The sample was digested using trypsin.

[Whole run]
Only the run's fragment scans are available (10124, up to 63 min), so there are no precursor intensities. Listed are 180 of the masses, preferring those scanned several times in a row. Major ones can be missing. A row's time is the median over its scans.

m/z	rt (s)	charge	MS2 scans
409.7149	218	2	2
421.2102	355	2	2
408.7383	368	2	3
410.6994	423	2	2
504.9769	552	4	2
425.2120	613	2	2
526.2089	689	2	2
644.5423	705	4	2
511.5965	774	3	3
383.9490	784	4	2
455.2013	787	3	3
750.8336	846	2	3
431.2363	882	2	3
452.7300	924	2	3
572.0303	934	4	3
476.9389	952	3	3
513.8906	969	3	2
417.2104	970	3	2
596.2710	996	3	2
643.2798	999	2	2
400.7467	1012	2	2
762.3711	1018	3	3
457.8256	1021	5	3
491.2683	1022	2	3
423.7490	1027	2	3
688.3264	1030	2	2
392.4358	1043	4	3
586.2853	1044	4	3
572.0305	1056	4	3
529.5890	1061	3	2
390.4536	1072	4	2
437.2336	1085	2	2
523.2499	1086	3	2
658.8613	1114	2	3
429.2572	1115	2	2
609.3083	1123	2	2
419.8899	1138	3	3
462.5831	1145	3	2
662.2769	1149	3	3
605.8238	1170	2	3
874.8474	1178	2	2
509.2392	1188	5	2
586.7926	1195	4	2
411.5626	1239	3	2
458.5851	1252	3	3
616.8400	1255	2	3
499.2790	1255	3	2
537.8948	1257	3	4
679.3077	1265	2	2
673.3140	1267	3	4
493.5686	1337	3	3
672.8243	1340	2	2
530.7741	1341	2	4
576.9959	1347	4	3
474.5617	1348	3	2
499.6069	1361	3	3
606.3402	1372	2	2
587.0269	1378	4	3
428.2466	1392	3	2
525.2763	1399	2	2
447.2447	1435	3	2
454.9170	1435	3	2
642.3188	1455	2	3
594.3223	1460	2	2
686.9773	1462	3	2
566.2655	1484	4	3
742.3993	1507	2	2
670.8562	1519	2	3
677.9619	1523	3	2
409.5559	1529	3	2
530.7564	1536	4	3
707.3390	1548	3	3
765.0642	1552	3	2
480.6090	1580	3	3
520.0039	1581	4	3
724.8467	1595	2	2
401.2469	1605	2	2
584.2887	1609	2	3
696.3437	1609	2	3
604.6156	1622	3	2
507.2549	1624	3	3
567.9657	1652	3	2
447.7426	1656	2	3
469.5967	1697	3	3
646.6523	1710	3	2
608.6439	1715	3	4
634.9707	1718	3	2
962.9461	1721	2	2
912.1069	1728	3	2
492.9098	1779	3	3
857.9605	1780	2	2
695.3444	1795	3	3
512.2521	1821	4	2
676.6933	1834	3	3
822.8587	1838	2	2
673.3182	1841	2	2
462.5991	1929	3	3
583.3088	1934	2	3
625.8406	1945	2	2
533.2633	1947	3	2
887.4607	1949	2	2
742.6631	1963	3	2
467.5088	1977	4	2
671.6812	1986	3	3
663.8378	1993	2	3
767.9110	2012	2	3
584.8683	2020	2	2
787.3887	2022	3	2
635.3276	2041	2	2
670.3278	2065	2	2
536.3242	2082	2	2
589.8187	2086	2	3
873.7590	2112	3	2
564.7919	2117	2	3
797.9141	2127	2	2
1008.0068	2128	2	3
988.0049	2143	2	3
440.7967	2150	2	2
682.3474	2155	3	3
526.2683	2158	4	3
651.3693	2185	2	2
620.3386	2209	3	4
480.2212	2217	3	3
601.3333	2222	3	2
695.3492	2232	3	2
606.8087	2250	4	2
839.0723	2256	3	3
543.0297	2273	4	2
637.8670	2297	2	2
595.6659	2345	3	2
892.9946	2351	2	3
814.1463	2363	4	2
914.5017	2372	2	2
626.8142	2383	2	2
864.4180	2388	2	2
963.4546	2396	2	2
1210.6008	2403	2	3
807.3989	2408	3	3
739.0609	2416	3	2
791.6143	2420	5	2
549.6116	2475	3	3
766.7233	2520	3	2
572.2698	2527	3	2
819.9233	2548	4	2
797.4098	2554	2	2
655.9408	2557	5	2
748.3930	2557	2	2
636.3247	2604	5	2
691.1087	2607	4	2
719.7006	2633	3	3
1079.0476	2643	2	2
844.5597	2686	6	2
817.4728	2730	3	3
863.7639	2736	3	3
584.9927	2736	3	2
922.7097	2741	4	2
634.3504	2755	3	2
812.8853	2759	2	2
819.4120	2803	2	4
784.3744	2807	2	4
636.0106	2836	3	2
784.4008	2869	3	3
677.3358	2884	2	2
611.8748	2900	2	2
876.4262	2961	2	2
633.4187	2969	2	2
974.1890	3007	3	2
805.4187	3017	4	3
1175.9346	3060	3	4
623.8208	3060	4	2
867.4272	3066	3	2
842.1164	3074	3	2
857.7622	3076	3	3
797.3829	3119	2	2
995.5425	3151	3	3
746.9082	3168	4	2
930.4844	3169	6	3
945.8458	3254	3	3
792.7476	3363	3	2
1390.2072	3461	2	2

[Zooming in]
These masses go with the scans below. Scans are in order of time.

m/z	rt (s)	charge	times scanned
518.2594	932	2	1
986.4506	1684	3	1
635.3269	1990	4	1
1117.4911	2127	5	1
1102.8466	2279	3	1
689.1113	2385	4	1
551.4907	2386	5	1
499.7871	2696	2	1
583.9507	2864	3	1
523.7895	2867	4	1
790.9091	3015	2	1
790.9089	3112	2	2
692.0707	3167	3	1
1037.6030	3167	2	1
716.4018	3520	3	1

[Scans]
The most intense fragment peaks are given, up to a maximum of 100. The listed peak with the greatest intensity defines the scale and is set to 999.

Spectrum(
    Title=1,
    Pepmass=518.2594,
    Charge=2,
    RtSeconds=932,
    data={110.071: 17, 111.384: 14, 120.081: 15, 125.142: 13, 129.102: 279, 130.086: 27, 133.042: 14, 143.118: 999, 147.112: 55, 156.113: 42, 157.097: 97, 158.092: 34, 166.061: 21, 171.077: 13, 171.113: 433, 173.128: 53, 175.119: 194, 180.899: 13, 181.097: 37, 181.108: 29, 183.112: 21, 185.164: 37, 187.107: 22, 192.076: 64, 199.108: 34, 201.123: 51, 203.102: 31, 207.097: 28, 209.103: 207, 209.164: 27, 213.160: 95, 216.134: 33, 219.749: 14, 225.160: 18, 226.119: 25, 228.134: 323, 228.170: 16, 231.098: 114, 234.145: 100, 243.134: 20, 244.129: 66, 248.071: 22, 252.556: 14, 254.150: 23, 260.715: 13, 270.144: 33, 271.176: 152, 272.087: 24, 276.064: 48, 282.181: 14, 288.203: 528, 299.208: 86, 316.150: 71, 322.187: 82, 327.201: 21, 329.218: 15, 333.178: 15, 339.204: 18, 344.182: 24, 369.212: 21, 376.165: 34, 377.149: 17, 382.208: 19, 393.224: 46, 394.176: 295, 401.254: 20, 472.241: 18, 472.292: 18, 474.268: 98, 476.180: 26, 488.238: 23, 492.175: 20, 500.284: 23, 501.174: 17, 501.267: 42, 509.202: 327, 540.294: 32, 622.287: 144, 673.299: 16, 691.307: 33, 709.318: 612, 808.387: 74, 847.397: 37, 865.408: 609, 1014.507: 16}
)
Peak annotations: 129.10 (y1-H2O), 130.09 (y1-NH3), 133.04 (imm. C(cam)), 143.12 (a2), 147.11 (y1), 157.10 (int(VG)), 171.11 (b2), 173.13 (int(SI-CO)), 183.11 (int(SI-H2O)), 187.11 (int(VS)), 201.12 (int(SI)), 216.13 (y2-H2O), 226.12 (int(GVS-H2O)), 228.13 (b3), 234.15 (y2), 244.13 (int(GVS)), 248.07 (int(C[Carbamidomethyl]S)), 276.06 (int(DC[Carbamidomethyl])), 299.21 (a4), 316.15 (int(SID)), 327.20 (b4), 376.17 (y3-H2O), 377.15 (y3-NH3), 394.18 (y3), 476.18 (int(SIDC[Carbamidomethyl])), 492.18 (y4-NH3), 509.20 (y4), 622.29 (y5), 691.31 (y6-H2O), 709.32 (y6), 808.39 (y7), 847.40 (y8-H2O), 865.41 (y8)
Peptide: AVGVSIDC[Carbamidomethyl]SK - secure

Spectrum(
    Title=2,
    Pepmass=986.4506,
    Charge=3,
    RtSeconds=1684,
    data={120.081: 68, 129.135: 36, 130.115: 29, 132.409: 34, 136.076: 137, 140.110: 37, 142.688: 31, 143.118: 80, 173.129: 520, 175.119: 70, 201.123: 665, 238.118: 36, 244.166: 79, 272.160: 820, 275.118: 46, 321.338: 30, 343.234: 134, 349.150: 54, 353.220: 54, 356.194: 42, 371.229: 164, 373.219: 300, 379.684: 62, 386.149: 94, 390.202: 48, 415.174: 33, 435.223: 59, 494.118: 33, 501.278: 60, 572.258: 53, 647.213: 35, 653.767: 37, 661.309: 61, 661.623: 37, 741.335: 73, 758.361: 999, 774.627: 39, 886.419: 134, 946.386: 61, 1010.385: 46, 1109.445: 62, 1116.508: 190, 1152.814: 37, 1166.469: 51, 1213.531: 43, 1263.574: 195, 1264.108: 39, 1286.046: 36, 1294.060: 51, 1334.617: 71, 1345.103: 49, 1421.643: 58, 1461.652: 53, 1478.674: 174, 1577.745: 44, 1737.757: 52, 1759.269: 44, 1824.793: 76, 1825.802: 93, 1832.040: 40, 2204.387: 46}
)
Peak annotations: 120.08 (imm. F), 136.08 (imm. Y), 173.13 (a2), 175.12 (y1), 201.12 (b2), 244.17 (a3), 272.16 (b3), 343.23 (a4), 349.15 (int(YGQ)), 353.22 (b4-H2O), 356.19 (y3-NH3), 371.23 (b4), 373.22 (y3), 379.68 (y6^2), 386.15 (int(QPC[Carbamidomethyl])), 415.17 (int(YGGH)), 501.28 (y4), 661.31 (y5), 741.34 (y6-NH3), 758.36 (y6), 886.42 (y7), 1116.51 (y9), 1263.57 (y10), 1294.06 (y23^2), 1334.62 (y11), 1421.64 (y12), 1461.65 (b14-H2O), 1478.67 (y13), 1577.75 (y14), 1737.76 (y15), 1824.79 (y16), 1825.80 (y16+i)
Peptide: SIAVYGQYGGHSC[Carbamidomethyl]VGSAFETQPC[Carbamidomethyl]QPTR - secure

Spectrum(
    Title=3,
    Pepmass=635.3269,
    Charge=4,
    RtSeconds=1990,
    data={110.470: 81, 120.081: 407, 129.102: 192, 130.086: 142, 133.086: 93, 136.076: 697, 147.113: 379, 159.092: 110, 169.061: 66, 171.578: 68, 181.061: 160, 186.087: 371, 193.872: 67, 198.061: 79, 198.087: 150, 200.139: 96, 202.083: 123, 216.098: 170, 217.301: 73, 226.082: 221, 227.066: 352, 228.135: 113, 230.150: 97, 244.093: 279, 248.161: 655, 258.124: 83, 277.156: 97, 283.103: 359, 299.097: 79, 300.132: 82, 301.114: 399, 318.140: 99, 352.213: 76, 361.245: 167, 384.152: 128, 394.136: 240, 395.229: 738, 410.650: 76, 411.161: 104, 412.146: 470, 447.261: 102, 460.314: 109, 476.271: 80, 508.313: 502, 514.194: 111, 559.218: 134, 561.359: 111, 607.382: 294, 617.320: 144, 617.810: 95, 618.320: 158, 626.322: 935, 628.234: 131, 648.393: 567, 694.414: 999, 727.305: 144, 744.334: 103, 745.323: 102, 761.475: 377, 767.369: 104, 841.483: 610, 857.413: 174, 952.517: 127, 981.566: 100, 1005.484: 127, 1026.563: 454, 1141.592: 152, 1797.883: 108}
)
Peak annotations: 129.10 (y1-H2O), 130.09 (y1-NH3), 136.08 (imm. Y), 147.11 (y1), 200.14 (a2), 228.14 (b2), 361.25 (y3), 460.31 (y4), 561.36 (y5), 648.39 (y6), 761.48 (y7), 767.37 (b7-H2O), 981.57 (y9)
Peptide: QVLSNENTQLNSNNGYLSTVTIK isolated at M+1 - probable

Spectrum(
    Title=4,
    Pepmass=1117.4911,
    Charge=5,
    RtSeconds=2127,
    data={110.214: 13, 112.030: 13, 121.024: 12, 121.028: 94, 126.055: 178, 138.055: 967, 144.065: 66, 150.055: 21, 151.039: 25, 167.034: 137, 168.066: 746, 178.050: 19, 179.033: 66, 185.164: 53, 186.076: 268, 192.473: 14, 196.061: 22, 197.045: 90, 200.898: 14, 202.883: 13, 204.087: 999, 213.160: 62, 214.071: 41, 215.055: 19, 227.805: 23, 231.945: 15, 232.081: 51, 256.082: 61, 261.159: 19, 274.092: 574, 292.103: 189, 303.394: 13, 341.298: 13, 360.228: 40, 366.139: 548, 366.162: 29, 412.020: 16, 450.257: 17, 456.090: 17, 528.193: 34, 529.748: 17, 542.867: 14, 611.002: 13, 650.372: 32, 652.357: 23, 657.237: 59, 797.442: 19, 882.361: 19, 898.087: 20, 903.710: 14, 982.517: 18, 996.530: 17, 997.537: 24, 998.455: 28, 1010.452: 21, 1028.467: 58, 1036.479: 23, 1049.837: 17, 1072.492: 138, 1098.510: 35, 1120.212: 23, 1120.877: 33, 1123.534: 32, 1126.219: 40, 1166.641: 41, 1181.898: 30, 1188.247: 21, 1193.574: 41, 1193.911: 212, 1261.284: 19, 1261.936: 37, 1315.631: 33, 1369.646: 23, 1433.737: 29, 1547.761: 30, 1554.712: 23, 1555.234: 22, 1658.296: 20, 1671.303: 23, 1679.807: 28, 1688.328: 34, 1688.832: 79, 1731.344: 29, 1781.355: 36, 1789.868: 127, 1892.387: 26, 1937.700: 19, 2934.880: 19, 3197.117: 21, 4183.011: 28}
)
Peak annotations: 138.06 (oxonium HexNAc fragment), 144.07 (oxonium HexNAc fragment), 168.07 (oxonium HexNAc-2H2O), 185.16 (a2), 186.08 (oxonium HexNAc-H2O), 204.09 (oxonium HexNAc), 213.16 (b2), 261.16 (int(IF)), 274.09 (oxonium NeuAc-H2O), 292.10 (oxonium NeuAc), 360.23 (b3), 366.14 (oxonium HexHexNAc), 450.26 (y4), 528.19 (oxonium Hex2HexNAc), 650.37 (y6), 652.36 (y12^2), 657.24 (oxonium HexHexNAcNeuAc), 797.44 (y7), 996.53 (y9), 1028.47 (b19-NH3^2), 1166.64 (y11), 1261.28 (Y2^3), 1547.76 (y14), 1688.33 (Y0^2), 1688.83 (Y0^2+i), 1789.87 (Y1^2)
Peptide: VIFITANEANHNSNTTTDEHGLAQFSITTTK with an N-glycan of about 2206 Da, composition not settled, taking the precursor as the M+2 isotope peak - probable

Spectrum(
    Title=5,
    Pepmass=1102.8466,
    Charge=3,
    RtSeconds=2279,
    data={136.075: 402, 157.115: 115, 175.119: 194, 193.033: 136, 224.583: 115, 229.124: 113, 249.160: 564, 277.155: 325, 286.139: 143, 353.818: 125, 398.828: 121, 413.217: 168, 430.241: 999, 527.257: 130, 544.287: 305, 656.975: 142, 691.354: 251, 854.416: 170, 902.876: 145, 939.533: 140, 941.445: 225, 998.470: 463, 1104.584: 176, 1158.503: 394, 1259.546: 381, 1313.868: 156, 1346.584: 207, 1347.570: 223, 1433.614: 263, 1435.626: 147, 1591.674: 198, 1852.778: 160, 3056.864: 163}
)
Peak annotations: 136.08 (imm. Y), 175.12 (y1), 249.16 (a2), 277.16 (b2), 286.14 (int(VDA)), 413.22 (y4-NH3), 430.24 (y4), 527.26 (y5-NH3), 544.29 (y5), 691.35 (y6), 854.42 (y7), 941.45 (y8), 998.47 (y9), 1158.50 (y10), 1259.55 (y11), 1346.58 (y12), 1433.61 (y13), 1591.67 (y15)
Peptide: IYVDAVINHMTGSGVSAGTSSTC[Carbamidomethyl]GSYFNPGTR - probable

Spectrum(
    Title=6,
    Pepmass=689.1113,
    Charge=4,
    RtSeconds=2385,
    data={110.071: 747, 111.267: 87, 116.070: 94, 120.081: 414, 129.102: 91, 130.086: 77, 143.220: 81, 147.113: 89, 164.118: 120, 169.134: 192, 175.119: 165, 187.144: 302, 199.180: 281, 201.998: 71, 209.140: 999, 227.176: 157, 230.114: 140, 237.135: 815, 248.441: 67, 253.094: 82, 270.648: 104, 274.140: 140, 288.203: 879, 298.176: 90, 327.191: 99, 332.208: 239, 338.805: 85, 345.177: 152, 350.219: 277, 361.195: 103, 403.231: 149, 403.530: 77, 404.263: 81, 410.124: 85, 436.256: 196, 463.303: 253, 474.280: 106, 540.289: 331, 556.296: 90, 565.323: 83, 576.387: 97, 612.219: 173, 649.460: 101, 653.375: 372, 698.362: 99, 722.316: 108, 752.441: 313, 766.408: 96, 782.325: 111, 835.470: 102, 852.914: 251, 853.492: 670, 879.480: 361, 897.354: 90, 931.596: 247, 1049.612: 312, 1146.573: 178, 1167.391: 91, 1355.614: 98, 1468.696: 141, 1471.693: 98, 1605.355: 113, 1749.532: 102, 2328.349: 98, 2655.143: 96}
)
Peak annotations: 110.07 (imm. H), 175.12 (y1), 199.18 (int(II-CO)), 209.14 (a2), 227.18 (int(II)), 237.14 (b2), 253.09 (int(HD)), 270.65 (y4^2), 288.20 (y2), 298.18 (int(PVT)), 327.19 (y5^2), 332.21 (b3-H2O), 350.22 (b3), 403.23 (y3), 463.30 (b4), 540.29 (y4), 576.39 (b5), 653.38 (y5), 752.44 (y6), 852.91 (b16^2), 853.49 (y7), 1049.61 (y9)
Peptide: HVIIIMTDGLHNMGGDPVTVIHDIR - secure

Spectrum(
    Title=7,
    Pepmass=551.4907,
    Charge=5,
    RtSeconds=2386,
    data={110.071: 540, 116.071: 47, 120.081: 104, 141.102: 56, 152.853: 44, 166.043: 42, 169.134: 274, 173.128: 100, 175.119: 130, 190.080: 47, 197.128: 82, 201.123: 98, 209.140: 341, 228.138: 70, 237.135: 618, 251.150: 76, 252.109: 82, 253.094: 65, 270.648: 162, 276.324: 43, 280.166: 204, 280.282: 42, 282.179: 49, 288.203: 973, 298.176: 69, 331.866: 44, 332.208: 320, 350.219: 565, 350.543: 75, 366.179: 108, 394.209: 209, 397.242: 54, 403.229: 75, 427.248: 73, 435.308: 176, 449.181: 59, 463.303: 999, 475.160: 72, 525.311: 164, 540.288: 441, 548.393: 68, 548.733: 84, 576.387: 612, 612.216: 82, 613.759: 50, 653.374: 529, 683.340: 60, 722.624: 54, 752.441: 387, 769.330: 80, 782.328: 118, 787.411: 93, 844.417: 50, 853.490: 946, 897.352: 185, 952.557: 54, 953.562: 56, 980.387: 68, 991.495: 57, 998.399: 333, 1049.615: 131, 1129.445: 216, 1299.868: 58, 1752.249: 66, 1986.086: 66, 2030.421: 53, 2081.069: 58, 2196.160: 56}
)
The same neutral mass as scan 6, at another charge and at about the same time. Recurring here: that scan's y2, y3, y4, y4^2, y5, y6, y7 and y9.
Peak annotations: 110.07 (imm. H), 169.13 (int(PV-CO)), 173.13 (int(VT-CO)), 175.12 (y1), 197.13 (int(PV)), 201.12 (int(VT)), 209.14 (a2), 237.14 (b2), 251.15 (int(LH)), 252.11 (int(HN)), 253.09 (int(HD)), 270.65 (y4^2), 280.17 (int(PVT-H2O)), 288.20 (y2), 298.18 (int(PVT)), 332.21 (b3-H2O), 350.22 (b3), 350.54 (y9^3), 366.18 (int(IHD)), 397.24 (int(PVTV)), 403.23 (y3), 427.25 (y7^2), 435.31 (a4), 463.30 (b4), 525.31 (y9^2), 540.29 (y4), 548.39 (a5), 576.39 (b5), 653.37 (y5), 752.44 (y6), 853.49 (y7), 952.56 (y8), 953.56 (y8+i), 1049.62 (y9)
Peptide: HVIIIMTDGLHNMGGDPVTVIHDIR - secure

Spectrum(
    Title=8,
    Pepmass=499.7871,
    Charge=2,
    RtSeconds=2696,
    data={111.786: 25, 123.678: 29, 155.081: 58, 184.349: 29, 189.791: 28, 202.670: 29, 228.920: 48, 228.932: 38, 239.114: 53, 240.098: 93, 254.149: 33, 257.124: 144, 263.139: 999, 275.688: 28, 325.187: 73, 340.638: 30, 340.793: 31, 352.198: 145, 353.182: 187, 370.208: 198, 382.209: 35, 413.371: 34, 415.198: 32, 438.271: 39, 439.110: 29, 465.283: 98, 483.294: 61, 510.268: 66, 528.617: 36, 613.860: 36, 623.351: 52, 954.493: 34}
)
Peak annotations: 155.08 (int(PG)), 239.11 (b2-H2O), 240.10 (b2-NH3), 254.15 (int(PGV)), 257.12 (b2), 263.14 (y2), 352.20 (b3-H2O), 353.18 (b3-NH3), 370.21 (b3), 465.28 (b4-H2O), 483.29 (b4)
Peptide: QQLIPGVPF - secure

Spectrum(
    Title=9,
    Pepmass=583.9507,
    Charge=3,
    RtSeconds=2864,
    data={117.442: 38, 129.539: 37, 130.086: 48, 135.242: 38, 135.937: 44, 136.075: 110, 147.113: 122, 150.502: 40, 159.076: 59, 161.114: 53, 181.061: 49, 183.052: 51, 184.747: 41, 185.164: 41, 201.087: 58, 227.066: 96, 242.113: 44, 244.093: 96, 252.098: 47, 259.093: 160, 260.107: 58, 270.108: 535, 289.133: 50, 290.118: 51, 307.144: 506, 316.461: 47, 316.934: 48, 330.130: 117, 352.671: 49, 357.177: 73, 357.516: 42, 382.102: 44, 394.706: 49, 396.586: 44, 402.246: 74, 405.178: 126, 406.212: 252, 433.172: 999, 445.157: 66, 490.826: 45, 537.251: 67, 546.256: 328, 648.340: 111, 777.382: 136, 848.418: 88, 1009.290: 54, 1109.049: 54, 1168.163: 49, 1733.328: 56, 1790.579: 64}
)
Peak annotations: none made
Peptide: no confident match

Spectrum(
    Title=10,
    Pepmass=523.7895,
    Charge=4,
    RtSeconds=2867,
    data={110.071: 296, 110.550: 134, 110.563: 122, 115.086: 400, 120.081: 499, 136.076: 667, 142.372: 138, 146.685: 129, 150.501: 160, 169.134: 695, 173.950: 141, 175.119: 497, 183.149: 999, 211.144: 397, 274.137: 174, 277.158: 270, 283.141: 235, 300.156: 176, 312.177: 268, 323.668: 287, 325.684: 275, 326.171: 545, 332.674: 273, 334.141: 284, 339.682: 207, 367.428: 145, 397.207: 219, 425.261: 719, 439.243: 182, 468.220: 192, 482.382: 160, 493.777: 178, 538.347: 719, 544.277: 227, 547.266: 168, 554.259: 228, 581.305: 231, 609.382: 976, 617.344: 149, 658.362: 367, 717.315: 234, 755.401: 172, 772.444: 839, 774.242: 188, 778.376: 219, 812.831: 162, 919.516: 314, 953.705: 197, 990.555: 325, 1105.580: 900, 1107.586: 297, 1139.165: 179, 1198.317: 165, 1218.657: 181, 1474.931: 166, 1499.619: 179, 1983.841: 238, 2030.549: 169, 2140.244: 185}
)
Peak annotations: 110.07 (imm. H), 120.08 (imm. F), 136.08 (imm. Y), 175.12 (y1), 183.15 (int(IP-CO)), 211.14 (int(IP)), 300.16 (int(LDA)), 312.18 (y2), 326.17 (int(PLD)), 334.14 (int(DAF)), 339.68 (b6^2), 397.21 (int(PLDA)), 425.26 (y3), 439.24 (y11^3), 468.22 (b4), 538.35 (y4), 544.28 (int(PLDAF)), 581.31 (b5), 609.38 (y5), 658.36 (y11^2), 772.44 (y6), 919.52 (y7), 990.56 (y8), 1105.58 (y9), 1218.66 (y10)
Peptide: DKHSIPVPLDAFYALIHR - secure

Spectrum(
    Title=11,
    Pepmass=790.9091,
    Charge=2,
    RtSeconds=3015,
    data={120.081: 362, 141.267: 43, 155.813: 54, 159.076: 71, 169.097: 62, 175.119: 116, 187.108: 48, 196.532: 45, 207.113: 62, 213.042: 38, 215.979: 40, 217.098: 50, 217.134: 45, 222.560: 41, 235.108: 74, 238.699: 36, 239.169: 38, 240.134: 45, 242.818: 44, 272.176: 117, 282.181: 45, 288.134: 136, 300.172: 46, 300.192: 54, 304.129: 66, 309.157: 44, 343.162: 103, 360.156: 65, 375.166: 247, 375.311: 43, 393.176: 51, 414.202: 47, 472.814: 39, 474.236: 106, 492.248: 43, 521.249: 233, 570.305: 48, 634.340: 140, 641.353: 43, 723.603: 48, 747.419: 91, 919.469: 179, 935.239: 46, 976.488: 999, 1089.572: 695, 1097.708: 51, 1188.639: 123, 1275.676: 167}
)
Peak annotations: 120.08 (imm. F), 159.08 (b2), 169.10 (int(SV-H2O)), 175.12 (y1), 187.11 (int(SV)), 207.11 (int(SF-CO)), 217.10 (int(SF-H2O)), 235.11 (int(SF)), 282.18 (int(SVL-H2O)), 288.13 (b3-H2O), 300.19 (int(SVL)), 343.16 (int(LGD[Carbamidomethyl])), 375.17 (b4-H2O), 393.18 (b4), 474.24 (b5-H2O), 492.25 (b5), 521.25 (y5), 634.34 (y6), 747.42 (y7), 919.47 (y8), 976.49 (y9), 1089.57 (y10), 1188.64 (y11)
Peptide: ASFSVLGD[Carbamidomethyl]ILGSAMR - probable

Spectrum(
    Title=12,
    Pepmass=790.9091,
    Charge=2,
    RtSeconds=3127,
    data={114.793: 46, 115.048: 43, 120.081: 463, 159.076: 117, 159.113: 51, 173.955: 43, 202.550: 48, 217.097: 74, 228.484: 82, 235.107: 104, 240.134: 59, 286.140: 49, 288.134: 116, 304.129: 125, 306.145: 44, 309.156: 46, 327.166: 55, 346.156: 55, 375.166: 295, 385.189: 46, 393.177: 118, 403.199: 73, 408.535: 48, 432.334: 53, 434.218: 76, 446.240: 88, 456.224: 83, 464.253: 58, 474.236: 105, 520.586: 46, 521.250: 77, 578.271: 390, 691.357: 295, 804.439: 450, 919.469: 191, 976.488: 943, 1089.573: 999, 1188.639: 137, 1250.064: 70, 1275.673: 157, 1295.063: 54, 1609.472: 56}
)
Same precursor as scan 11, but 2 min later. A modification may sit on another residue here, which would move the fragments between the two sites. The peaks in common include that scan's b2, b4, y8, y9, y10 and y11.
Peak annotations: 120.08 (imm. F), 159.08 (b2), 217.10 (int(SF-H2O)), 235.11 (int(SF)), 286.14 (int(LGD)), 288.13 (b3-H2O), 306.15 (b3), 346.16 (y2-NH3), 375.17 (b4-H2O), 393.18 (b4), 434.22 (y3), 474.24 (b5-H2O), 521.25 (y4), 578.27 (y5), 691.36 (y6), 804.44 (y7), 919.47 (y8), 976.49 (y9), 1089.57 (y10), 1188.64 (y11), 1275.67 (y12)
Peptide: ASFSVLGDILGSAM[Carbamidomethyl]R - favoured

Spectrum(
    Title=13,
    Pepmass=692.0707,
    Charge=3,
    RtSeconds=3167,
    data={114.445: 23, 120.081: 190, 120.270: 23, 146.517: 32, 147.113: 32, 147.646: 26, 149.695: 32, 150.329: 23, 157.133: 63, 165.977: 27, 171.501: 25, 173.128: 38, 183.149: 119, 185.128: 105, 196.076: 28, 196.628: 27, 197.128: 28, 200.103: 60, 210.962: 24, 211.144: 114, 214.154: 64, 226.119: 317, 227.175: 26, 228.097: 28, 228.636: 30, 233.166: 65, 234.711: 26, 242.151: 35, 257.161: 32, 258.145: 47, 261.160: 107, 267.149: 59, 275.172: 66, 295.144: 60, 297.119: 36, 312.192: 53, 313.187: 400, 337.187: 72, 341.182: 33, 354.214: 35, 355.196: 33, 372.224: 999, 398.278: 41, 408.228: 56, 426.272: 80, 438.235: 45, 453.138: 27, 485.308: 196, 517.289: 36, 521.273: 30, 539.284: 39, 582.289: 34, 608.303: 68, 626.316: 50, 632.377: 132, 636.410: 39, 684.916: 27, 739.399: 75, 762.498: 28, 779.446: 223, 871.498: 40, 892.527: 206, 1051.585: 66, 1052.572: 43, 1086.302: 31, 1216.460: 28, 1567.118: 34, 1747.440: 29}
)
Peak annotations: 120.08 (imm. F), 147.11 (y1), 157.13 (a2), 183.15 (int(LP-CO)), 185.13 (b2), 200.10 (int(AQ)), 211.14 (int(LP)), 214.15 (int(QL-CO)), 226.12 (int(PQ)), 227.18 (int(II)), 233.17 (int(IF-CO)), 242.15 (int(QL)), 257.16 (y2-H2O), 258.15 (y2-NH3), 261.16 (int(IF)), 267.15 (int(FF-CO)), 275.17 (y2), 295.14 (int(FF)), 312.19 (int(PLT)), 313.19 (b3), 354.21 (y3-H2O), 355.20 (y3-NH3), 372.22 (y3), 398.28 (a4), 408.23 (int(IFF)), 426.27 (b4), 485.31 (y4), 632.38 (y5), 636.41 (b6), 779.45 (y6), 892.53 (y7), 1051.59 (b11-H2O), 1052.57 (b11-NH3)
Peptide: IAQLPLTGSTSIIFFLPQK - secure

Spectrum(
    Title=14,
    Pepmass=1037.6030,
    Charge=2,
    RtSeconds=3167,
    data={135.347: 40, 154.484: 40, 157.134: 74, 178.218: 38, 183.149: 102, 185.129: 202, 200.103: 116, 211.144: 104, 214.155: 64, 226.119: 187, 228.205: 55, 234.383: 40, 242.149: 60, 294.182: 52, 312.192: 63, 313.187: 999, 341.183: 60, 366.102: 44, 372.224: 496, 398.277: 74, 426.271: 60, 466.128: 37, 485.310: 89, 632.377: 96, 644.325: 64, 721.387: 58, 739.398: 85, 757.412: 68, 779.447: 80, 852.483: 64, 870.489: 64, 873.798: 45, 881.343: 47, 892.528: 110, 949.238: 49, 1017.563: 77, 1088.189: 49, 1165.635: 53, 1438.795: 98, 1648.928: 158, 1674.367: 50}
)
Same neutral mass as scan 13, in a different charge state and at about the same time. The peaks in common include that scan's b2, b3, b4, y3, y4, y5, y6 and y7.
Peak annotations: 157.13 (a2), 183.15 (int(LP-CO)), 185.13 (b2), 200.10 (int(AQ)), 211.14 (int(LP)), 214.16 (int(QL-CO)), 226.12 (int(PQ)), 242.15 (int(QL)), 294.18 (int(PLT-H2O)), 312.19 (int(PLT)), 313.19 (b3), 372.22 (y3), 398.28 (a4), 426.27 (b4), 485.31 (y4), 632.38 (y5), 779.45 (y6), 892.53 (y7), 1438.80 (y13), 1648.93 (y15)
Peptide: IAQLPLTGSTSIIFFLPQK - secure

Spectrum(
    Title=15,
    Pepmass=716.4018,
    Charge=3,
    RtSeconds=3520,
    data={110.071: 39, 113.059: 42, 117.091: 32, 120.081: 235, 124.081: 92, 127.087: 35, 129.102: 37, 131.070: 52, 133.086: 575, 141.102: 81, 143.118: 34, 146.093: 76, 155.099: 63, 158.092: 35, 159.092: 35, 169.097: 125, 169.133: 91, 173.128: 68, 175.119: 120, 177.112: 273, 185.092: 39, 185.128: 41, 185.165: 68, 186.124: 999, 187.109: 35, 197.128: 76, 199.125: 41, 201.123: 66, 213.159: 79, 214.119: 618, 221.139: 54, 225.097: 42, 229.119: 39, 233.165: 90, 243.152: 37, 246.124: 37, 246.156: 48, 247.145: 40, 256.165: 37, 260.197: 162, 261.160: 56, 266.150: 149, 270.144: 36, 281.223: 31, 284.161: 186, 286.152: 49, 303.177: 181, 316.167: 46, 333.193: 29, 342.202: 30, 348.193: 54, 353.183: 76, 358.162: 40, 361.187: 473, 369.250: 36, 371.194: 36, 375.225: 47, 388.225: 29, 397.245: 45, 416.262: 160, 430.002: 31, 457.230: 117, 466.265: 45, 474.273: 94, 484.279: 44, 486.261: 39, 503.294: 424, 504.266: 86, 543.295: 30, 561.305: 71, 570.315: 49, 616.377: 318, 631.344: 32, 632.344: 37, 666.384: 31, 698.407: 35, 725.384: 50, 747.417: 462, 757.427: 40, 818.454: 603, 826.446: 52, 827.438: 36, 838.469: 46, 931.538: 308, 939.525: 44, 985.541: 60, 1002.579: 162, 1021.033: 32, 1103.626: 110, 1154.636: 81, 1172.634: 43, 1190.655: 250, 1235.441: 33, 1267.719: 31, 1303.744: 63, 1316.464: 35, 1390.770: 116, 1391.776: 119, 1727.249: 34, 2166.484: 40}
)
Peak annotations: 120.08 (imm. F), 158.09 (y1-NH3), 169.10 (int(VS-H2O)), 169.13 (int(PV-CO)), 173.13 (int(IS-CO)), 175.12 (y1), 185.09 (int(SP)), 185.13 (int(AL)), 186.12 (a2), 187.11 (int(VS)), 197.13 (int(PV)), 201.12 (int(IS)), 214.12 (b2), 233.17 (int(FI-CO)), 246.16 (y2), 247.15 (int(VF)), 256.17 (int(ALA)), 261.16 (int(FI)), 266.15 (int(SPV-H2O)), 284.16 (int(SPV)), 286.15 (y3-NH3), 303.18 (y3), 316.17 (int(LAM)), 333.19 (a3), 348.19 (int(FIS)), 361.19 (b3), 371.19 (int(SPVS)), 397.25 (int(ISPV)), 416.26 (y4), 474.27 (b4), 484.28 (int(PVSIS)), 503.29 (y5), 543.30 (b5-H2O), 561.31 (b5), 616.38 (y6), 747.42 (y7), 757.43 (b7), 818.45 (y8), 826.45 (b8-H2O), 931.54 (y9), 939.53 (b9-H2O), 985.54 (y10-NH3), 1002.58 (y10), 1103.63 (y11), 1190.66 (y12), 1303.74 (y13), 1390.77 (y14), 1391.78 (y14+i)
Peptide: NVFISPVSISTALAMLSLGAR - secure

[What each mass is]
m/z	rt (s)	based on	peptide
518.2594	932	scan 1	AVGVSIDC[Carbamidomethyl]SK
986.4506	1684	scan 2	SIAVYGQYGGHSC[Carbamidomethyl]VGSAFETQPC[Carbamidomethyl]QPTR
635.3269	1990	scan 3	QVLSNENTQLNSNNGYLSTVTIK isolated at M+1
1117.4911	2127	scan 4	VIFITANEANHNSNTTTDEHGLAQFSITTTK carrying about 2206 Da of N-glycan of unsettled composition, taking the precursor as the M+2 isotope peak
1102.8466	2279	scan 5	IYVDAVINHMTGSGVSAGTSSTC[Carbamidomethyl]GSYFNPGTR
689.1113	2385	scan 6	HVIIIMTDGLHNMGGDPVTVIHDIR
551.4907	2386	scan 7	HVIIIMTDGLHNMGGDPVTVIHDIR
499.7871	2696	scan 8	QQLIPGVPF
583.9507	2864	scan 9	unlabelled
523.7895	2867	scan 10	DKHSIPVPLDAFYALIHR
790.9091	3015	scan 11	ASFSVLGD[Carbamidomethyl]ILGSAMR
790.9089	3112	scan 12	ASFSVLGDILGSAM[Carbamidomethyl]R (uncertain)
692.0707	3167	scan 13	IAQLPLTGSTSIIFFLPQK
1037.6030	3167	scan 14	IAQLPLTGSTSIIFFLPQK
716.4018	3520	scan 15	NVFISPVSISTALAMLSLGAR